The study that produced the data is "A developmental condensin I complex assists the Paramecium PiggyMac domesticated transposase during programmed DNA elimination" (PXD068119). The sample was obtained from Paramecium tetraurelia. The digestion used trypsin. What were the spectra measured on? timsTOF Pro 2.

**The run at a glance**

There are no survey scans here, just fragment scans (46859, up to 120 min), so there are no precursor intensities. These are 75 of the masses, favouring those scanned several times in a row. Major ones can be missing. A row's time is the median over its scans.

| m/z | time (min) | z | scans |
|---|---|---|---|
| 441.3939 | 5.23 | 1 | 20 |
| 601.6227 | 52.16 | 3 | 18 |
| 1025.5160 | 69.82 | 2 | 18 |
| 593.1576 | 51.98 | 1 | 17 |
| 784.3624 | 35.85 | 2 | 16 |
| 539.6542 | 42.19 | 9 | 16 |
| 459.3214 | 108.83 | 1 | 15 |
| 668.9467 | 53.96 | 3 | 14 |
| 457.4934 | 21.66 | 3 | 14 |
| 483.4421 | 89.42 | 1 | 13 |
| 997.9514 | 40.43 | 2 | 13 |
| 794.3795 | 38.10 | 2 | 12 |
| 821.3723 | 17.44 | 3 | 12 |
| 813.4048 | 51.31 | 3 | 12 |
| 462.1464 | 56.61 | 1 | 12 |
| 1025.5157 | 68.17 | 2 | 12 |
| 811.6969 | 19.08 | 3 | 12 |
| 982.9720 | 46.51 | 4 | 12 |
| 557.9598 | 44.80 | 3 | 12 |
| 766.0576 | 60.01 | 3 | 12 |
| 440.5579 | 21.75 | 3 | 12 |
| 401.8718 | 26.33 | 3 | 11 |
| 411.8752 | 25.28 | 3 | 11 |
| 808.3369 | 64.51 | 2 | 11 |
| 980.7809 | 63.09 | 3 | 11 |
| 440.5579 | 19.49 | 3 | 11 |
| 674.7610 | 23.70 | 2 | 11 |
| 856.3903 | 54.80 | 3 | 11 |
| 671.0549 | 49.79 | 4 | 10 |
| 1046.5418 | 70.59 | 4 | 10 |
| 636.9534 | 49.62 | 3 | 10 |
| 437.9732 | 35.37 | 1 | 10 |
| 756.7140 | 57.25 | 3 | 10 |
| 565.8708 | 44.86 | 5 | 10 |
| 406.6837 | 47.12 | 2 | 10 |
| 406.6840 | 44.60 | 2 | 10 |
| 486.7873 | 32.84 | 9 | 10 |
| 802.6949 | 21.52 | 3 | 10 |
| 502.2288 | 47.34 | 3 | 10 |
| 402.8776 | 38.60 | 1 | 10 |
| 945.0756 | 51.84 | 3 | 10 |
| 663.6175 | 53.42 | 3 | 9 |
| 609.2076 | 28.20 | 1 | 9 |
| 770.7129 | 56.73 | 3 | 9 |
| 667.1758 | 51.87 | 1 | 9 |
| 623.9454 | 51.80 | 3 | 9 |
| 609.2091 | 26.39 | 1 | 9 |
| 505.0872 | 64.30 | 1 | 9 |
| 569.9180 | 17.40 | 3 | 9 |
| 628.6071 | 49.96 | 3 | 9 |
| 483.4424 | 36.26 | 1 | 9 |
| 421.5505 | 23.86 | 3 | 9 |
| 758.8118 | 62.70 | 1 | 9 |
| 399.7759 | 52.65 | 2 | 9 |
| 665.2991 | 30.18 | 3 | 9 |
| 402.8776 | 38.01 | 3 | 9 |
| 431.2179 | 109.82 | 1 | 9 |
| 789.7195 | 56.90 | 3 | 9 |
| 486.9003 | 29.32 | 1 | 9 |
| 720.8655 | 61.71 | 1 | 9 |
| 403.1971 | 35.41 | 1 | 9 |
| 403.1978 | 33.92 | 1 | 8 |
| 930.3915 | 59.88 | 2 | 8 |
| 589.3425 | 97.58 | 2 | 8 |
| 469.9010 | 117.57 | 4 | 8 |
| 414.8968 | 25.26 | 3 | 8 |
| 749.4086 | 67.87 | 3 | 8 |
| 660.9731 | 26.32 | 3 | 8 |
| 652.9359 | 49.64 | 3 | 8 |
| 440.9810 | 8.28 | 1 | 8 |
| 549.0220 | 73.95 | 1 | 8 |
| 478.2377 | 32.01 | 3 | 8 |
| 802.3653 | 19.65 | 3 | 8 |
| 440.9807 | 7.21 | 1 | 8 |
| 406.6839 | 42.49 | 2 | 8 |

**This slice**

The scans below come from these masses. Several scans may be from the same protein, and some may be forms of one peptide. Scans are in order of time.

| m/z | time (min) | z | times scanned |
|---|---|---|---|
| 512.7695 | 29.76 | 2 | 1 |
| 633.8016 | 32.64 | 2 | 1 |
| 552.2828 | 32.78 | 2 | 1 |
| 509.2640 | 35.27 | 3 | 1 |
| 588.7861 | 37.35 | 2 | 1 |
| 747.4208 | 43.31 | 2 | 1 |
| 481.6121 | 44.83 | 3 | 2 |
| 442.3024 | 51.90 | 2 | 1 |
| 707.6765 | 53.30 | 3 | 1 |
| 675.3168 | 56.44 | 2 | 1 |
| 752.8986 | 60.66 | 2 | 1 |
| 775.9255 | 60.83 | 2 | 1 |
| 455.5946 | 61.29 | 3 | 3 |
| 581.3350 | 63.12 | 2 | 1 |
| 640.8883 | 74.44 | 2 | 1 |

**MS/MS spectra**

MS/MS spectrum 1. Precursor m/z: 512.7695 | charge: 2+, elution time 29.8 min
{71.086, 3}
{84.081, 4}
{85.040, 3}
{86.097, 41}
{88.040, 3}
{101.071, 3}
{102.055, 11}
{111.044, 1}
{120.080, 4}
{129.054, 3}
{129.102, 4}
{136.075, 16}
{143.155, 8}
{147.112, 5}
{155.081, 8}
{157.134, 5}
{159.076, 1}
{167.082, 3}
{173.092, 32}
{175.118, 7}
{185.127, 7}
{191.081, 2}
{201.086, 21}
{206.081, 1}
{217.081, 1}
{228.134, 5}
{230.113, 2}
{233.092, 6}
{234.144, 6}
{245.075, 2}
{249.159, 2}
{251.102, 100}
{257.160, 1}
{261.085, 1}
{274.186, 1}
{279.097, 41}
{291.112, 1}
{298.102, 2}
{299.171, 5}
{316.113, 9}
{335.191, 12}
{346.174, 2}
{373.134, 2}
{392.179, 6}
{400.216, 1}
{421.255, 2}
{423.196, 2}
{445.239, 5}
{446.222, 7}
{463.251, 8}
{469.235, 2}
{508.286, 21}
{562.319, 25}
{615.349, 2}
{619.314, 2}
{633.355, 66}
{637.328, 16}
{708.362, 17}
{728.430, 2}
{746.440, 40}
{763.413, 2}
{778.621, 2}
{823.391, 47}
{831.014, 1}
Call: DYIAVQTSK
Probability: 99%
From: Chromosome undetermined scaffold_171, whole genome shotgun sequence (GSPATT00019317001, A0CEI7)
Peak labels: a2+ (251.10) | y6+ (633.36) | b2+ (279.10) | imm. L/I (86.10) | y7+ (746.44) | y5+ (562.32) | imm. Y (136.08) | y3+ (335.19) | y4+ (463.25) | y4-NH3+ (446.22) | internal IA (185.13) | b3+ (392.18) | y2+ (234.14) | internal VQ (228.13) | internal IA-CO (157.13) | y1+ (147.11) | internal AVQ (299.17) | y4-H2O+ (445.24) | y1-H2O+ (129.10) | imm. K-NH3 (84.08) | imm. Q (101.07) | a1+ (88.04) | y7-H2O+ (728.43) | internal QT (230.11) | y6-H2O+ (615.35) | internal AVQT (400.22) | b2-H2O+ (261.09)
Apparently also in the isolation window: AEDAESFVR, 2+, precursor 512.24. Ions: y1+ (175.12) | b2+ (201.09) | y2+ (274.19) | b3+ (316.11) | y3+ (421.26) | y4+ (508.29) | y5+ (637.33) | y6+ (708.36) | y7+ (823.39)

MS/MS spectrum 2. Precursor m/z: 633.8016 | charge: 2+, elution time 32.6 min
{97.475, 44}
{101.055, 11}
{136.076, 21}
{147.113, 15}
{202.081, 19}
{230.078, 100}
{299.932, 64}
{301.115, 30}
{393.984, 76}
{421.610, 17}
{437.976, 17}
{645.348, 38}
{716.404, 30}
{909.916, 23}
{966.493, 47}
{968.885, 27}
Call: NDASYAGVNDLK
Probability: 90%
From: Inorganic pyrophosphatase (GSPATT00017569001, A0DJK8)
Peak labels: b2+ (230.08) | y9+ (966.49) | b3+ (301.12) | y7+ (716.40) | imm. Y (136.08) | a2+ (202.08) | y1+ (147.11)

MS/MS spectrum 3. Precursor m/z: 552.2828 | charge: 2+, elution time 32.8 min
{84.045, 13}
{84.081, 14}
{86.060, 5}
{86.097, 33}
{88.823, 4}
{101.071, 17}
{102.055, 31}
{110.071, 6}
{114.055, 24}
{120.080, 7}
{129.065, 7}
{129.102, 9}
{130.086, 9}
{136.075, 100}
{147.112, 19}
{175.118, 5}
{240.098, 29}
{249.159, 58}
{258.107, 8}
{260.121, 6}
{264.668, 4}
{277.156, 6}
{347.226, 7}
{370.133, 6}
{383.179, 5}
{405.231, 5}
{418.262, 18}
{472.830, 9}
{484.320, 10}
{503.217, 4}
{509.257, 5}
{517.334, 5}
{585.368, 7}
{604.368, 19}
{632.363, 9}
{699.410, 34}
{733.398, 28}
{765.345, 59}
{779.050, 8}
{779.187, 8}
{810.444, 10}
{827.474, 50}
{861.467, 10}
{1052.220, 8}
Call: (ac)-AEQESVATVK
Probability: 99%
From: Chromosome undetermined scaffold_171, whole genome shotgun sequence (GSPATT00019317001, A0CEI7)
Peak labels: imm. E (102.06) | y7+ (733.40) | b1+ (114.06) | y1+ (147.11) | y6+ (604.37) | y4+ (418.26) | imm. Q (101.07) | imm. K-NH3 (84.08) | imm. E-H2O (84.05) | y8+ (861.47) | y1-NH3+ (130.09) | y1-H2O+ (129.10) | y3+ (347.23) | a1+ (86.06) | y5+ (517.33)

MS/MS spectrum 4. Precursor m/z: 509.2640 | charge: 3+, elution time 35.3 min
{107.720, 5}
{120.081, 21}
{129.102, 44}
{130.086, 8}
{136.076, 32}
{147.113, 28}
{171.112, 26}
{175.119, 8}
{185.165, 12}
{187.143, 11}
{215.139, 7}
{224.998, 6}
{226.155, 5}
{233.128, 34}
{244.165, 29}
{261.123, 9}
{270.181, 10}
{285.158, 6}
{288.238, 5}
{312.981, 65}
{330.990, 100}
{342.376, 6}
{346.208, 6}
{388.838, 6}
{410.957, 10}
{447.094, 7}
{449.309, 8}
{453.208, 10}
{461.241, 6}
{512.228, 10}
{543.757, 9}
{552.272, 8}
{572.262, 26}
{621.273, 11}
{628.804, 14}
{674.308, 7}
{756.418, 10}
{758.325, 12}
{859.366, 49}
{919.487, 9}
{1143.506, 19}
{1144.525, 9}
Call: IGVIGNLTHC(cam)DQAK
Probability: 99%
From: Ribosomal protein (GSPATT00038894001, A0CRX7)
Peak labels: y7+ (859.37) | y1-H2O+ (129.10) | y1+ (147.11) | y10++ (572.26) | b2+ (171.11) | y10+ (1143.51) | y11++ (628.80) | y6+ (758.33) | y5+ (621.27) | b3+ (270.18) | internal LTHC(cam) (512.23) | y9++ (543.76) | y1-NH3+ (130.09) | y3+ (346.21) | internal IGN (285.16) | y4+ (461.24)

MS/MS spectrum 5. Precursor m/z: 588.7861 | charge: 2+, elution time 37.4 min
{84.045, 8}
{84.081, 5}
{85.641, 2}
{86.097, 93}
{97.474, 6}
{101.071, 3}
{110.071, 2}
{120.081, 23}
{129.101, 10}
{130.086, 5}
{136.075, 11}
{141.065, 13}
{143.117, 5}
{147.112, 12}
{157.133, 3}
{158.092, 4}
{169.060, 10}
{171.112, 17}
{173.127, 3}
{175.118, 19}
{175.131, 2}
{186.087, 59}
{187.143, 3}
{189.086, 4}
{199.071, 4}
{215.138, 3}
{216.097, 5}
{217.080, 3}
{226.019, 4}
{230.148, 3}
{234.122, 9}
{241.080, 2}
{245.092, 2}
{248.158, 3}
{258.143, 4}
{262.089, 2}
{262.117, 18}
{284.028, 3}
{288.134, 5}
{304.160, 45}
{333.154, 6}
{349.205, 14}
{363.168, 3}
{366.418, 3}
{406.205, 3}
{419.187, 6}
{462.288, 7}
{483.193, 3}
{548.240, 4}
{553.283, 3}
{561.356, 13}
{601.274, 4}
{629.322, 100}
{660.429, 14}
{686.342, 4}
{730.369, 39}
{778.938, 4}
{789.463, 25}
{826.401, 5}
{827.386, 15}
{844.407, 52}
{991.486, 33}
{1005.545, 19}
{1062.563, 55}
Call: ANFNTPLDER
Probability: 99%
From: SURF1-like protein (PTMB.266, Q6BFV6)
Peak labels: y5+ (629.32) | imm. L/I (86.10) | b2+ (186.09) | y7+ (844.41) | y2+ (304.16) | y6+ (730.37) | y8+ (991.49) | imm. F (120.08) | y1+ (175.12) | internal NF (262.12) | y7-NH3+ (827.39) | b2-NH3+ (169.06) | internal NF-CO (234.12) | imm. E-H2O (84.05) | b3+ (333.15) | y3+ (419.19) | internal NT (216.10) | y7-H2O+ (826.40) | b5+ (548.24) | a2+ (158.09)
Apparently also in the isolation window: IGSEEVVLTTK, 2+, precursor 588.33. Ions: y1+ (147.11) | b2+ (171.11) | y2+ (248.16) | b3+ (258.14) | y3+ (349.21) | y4+ (462.29) | y5+ (561.36) | y6+ (660.43) | y7+ (789.46) | y9+ (1005.55) | y10+ (1062.56)

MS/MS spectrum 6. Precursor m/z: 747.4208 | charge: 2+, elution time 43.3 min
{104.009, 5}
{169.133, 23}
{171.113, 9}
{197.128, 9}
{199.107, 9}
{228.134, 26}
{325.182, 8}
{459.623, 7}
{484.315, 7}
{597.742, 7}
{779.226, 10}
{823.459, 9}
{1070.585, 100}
Call: LNPVPISQQEIQK
Probability: 80%
Next best: something unlisted [20%]
From: Uncharacterized protein (GSPATT00029754001, A0BKQ6), if the peptide is right
Peak labels: y9+ (1070.59) | b2+ (228.13) | internal PV-CO (169.13) | internal PV (197.13) | b3+ (325.18)

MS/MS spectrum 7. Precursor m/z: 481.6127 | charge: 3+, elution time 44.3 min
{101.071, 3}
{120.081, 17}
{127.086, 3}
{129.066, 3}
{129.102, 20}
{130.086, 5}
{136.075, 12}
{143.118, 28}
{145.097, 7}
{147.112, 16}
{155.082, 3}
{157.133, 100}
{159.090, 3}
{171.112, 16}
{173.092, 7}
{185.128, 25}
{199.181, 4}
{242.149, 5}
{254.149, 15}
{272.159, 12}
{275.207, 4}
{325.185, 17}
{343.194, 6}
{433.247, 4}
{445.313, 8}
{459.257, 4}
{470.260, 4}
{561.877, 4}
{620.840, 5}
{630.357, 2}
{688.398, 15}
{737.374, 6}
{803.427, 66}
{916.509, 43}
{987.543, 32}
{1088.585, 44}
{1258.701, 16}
Call: ALGLTAIDQDGLKK
Probability: 99%
From: Ribosomal protein (GSPATT00038894001, A0CRX7)
Peak labels: a2+ (157.13) | y7+ (803.43) | y10+ (1088.59) | y8+ (916.51) | y9+ (987.54) | internal LG-CO (143.12) | b2+ (185.13) | y1-H2O+ (129.10) | y12+ (1258.70) | y1+ (147.11) | internal LG (171.11) | y6+ (688.40) | y5-NH3++ (272.16) | y4+ (445.31) | internal TA-CO (145.10) | internal TA (173.09) | internal GLTA (343.19) | y1-NH3+ (130.09) | b3+ (242.15) | y2+ (275.21) | internal TA-H2O (155.08) | imm. Q (101.07)

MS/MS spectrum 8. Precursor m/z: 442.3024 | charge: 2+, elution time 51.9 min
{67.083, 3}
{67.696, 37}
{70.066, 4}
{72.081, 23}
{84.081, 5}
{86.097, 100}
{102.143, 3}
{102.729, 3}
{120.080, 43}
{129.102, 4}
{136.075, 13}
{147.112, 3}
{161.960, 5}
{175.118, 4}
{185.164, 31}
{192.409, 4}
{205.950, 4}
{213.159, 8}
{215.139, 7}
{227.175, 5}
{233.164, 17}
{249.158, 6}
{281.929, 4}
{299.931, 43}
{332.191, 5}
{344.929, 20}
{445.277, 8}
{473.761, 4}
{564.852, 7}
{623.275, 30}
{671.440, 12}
Call: VLLILQGK
Probability: 45%
Next best: something unlisted [55%]
From: Uncharacterized protein (GSPATT00013301001, A0D468), if the peptide is right
Peak labels: imm. L/I (86.10) | a2+ (185.16) | imm. V (72.08) | y6+ (671.44) | y4+ (445.28) | b2+ (213.16) | y3+ (332.19) | imm. K-NH3 (84.08) | internal LL (227.18) | y1-H2O+ (129.10) | y1+ (147.11)

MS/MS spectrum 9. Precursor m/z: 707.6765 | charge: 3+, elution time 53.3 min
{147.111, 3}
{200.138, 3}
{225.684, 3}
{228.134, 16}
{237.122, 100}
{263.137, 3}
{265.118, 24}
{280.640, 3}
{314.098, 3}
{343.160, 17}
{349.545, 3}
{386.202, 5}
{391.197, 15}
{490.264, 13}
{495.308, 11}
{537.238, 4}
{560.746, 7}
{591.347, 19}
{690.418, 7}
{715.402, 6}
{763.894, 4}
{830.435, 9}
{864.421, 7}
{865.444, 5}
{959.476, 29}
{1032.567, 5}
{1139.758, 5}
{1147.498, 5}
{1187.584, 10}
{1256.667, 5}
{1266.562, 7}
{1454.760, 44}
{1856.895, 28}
Call: TYEDSAPTSHNIDVPFVTK
Probability: 90%
From: Eukaryotic translation initiation factor 5A (GSPATT00027311001, A0EI43)
Peak labels: a2+ (237.12) | y13+ (1454.76) | y17+ (1856.90) | b2+ (265.12) | y5+ (591.35) | internal NID (343.16) | internal NI (228.13) | y6+ (690.42) | y16++ (864.42) | y11+ (1256.67) | y9+ (1032.57) | internal PTSHN (537.24) | internal NI-CO (200.14) | y1+ (147.11)

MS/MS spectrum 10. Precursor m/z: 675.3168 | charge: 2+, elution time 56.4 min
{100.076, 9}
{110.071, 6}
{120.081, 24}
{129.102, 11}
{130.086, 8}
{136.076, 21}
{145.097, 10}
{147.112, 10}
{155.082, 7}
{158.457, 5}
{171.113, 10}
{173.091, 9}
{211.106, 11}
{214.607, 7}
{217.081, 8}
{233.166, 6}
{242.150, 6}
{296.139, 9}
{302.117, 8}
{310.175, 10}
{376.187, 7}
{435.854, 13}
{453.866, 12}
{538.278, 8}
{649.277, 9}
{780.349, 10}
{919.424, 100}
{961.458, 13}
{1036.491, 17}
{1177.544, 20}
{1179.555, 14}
Call: ATSEEFFEVYK
Probability: 99%
From: Nucleoside diphosphate kinase (GSPATT00003072001, A0DYI7)
Peak labels: imm. F (120.08) | imm. Y (136.08) | y9+ (1177.54) | y7+ (961.46) | y1-H2O+ (129.10) | y1+ (147.11) | a2+ (145.10) | y2+ (310.18) | b2+ (173.09) | y4+ (538.28) | y1-NH3+ (130.09) | b2-H2O+ (155.08) | internal FEV (376.19)

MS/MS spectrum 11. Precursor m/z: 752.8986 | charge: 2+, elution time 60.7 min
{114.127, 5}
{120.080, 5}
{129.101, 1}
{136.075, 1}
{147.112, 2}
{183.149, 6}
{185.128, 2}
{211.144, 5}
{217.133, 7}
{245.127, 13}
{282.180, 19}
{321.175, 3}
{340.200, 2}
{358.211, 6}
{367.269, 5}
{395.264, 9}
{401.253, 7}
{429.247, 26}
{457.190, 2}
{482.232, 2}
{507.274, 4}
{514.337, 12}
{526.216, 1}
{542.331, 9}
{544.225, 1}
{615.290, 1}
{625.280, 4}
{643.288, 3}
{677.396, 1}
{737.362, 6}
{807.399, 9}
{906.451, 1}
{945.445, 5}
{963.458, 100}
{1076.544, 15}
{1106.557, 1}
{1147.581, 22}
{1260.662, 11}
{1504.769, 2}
Call: FPIAIPETESVSSK
Probability: 99%
From: Ribosomal protein (GSPATT00038894001, A0CRX7)
Peak labels: y9+ (963.46) | b4+ (429.25) | y11+ (1147.58) | internal PIA (282.18) | y10+ (1076.54) | b2+ (245.13) | a5+ (514.34) | y12+ (1260.66) | b5+ (542.33) | internal PIAI (395.26) | a4+ (401.25) | a2+ (217.13) | b3+ (358.21) | internal PI-CO (183.15) | y7+ (737.36) | internal PI (211.14) | imm. F (120.08) | y9-H2O+ (945.45) | y5+ (507.27) | y3+ (321.18) | internal PETESV (643.29) | internal PETE (457.19) | y1+ (147.11) | internal IA (185.13) | y9++ (482.23) | b3-H2O+ (340.20) | y1-H2O+ (129.10) | internal PETES (544.23)

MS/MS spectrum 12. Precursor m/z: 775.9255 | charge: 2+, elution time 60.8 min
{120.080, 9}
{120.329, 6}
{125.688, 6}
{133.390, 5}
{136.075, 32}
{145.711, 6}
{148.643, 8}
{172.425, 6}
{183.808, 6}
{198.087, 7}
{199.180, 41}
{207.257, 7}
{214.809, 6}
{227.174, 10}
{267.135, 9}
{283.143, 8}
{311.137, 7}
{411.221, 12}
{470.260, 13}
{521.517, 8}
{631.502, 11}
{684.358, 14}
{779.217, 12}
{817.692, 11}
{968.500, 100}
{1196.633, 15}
Call: LIENIGNLSSVYTK
Probability: 90%
From: Uncharacterized protein (GSPATT00037033001, A0CBT3)
Peak labels: y9+ (968.50) | a2+ (199.18) | imm. Y (136.08) | y6+ (684.36) | b4+ (470.26) | y3+ (411.22) | b2+ (227.17)

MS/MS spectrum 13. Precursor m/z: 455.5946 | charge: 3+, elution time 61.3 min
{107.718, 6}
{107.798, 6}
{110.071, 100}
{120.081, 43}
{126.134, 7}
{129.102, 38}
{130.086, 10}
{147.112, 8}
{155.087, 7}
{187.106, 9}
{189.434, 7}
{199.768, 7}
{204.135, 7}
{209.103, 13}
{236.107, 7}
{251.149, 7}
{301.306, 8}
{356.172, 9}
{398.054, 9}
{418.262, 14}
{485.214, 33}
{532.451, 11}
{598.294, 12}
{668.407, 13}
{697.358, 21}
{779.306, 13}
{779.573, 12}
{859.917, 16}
Call: HAFEIVHLLTGK
Probability: 99%
From: Chromosome undetermined scaffold_171, whole genome shotgun sequence (GSPATT00019317001, A0CEI7)
Peak labels: imm. H (110.07) | imm. F (120.08) | y1-H2O+ (129.10) | b4+ (485.21) | b6+ (697.36) | y4+ (418.26) | y6+ (668.41) | b2+ (209.10) | b5+ (598.29) | y1-NH3+ (130.09) | y2-NH3+ (187.11) | b3+ (356.17) | y1+ (147.11) | y2+ (204.14) | internal HL (251.15)

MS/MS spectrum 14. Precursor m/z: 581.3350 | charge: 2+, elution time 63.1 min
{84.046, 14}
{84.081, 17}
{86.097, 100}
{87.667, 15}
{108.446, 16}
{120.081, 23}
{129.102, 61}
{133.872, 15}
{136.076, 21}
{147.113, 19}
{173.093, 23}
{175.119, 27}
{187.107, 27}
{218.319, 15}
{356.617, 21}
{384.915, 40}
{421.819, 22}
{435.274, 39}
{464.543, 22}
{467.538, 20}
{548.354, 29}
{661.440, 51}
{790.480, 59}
Call: VSGQELLIFR
Probability: 99%
From: 10 kDa chaperonin (GSPATT00020185001, A0DTY4)
Peak labels: imm. L/I (86.10) | y6+ (790.48) | y5+ (661.44) | y3+ (435.27) | y4+ (548.35) | y1+ (175.12) | b2+ (187.11) | imm. F (120.08) | imm. E-H2O (84.05)

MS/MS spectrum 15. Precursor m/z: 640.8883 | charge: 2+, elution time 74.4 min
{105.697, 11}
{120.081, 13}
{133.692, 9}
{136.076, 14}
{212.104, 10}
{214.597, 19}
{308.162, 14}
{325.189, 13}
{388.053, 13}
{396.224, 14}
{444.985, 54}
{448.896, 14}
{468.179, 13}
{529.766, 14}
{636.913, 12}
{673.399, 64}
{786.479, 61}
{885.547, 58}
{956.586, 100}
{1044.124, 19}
Call: NPLAVLSLAVQR
Probability: 90%
From: Chromosome undetermined scaffold_171, whole genome shotgun sequence (GSPATT00019317001, A0CEI7)
Peak labels: y9+ (956.59) | y6+ (673.40) | y7+ (786.48) | y8+ (885.55) | b3-NH3+ (308.16) | b4+ (396.22) | b3+ (325.19) | b2+ (212.10)

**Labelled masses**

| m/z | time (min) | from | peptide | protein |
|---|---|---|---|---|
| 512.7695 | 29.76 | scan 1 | DYIAVQTSK | Chromosome undetermined scaffold_171, whole genome shotgun sequence (A0CEI7) |
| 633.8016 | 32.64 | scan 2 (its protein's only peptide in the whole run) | NDASYAGVNDLK | Inorganic pyrophosphatase (A0DJK8) (rests on one peptide) |
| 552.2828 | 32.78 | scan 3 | (ac)-AEQESVATVK | Chromosome undetermined scaffold_171, whole genome shotgun sequence (A0CEI7) |
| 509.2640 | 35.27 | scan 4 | IGVIGNLTHC(cam)DQAK | Ribosomal protein (A0CRX7) |
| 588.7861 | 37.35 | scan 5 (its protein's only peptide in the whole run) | ANFNTPLDER | PTMB.266 (rests on one peptide) |
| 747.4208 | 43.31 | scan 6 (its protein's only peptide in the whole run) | LNPVPISQQEIQK (uncertain) | Uncharacterized protein (A0BKQ6), if the peptide is right (rests on one peptide) |
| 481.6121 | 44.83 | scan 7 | ALGLTAIDQDGLKK | Ribosomal protein (A0CRX7) |
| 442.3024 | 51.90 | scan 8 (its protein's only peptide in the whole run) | VLLILQGK (only a guess) | Uncharacterized protein (A0D468), if the peptide is right (rests on one peptide) |
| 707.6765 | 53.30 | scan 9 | TYEDSAPTSHNIDVPFVTK | Eukaryotic translation initiation factor 5A (A0EI43) |
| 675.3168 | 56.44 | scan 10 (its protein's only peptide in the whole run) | ATSEEFFEVYK | Nucleoside diphosphate kinase (A0DYI7) (rests on one peptide) |
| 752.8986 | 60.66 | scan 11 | FPIAIPETESVSSK | Ribosomal protein (A0CRX7) |
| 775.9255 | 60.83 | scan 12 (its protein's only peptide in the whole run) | LIENIGNLSSVYTK | Uncharacterized protein (A0CBT3) (rests on one peptide) |
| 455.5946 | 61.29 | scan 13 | HAFEIVHLLTGK | Chromosome undetermined scaffold_171, whole genome shotgun sequence (A0CEI7) |
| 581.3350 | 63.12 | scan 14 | VSGQELLIFR | 10 kDa chaperonin (A0DTY4) |
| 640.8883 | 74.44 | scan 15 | NPLAVLSLAVQR | Chromosome undetermined scaffold_171, whole genome shotgun sequence (A0CEI7) |

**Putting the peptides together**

- Scans 1, 3, 13 and 15: 4 peptides of Chromosome undetermined scaffold_171, whole genome shotgun sequence (GSPATT00019317001, A0CEI7). These scans cover residues 2-11, 36-44 and 95-118 of its 205 residues.
- Scans 4, 7 and 11: 3 peptides of Ribosomal protein (GSPATT00038894001, A0CRX7). These scans cover residues 86-113 and 155-168 of its 239 residues.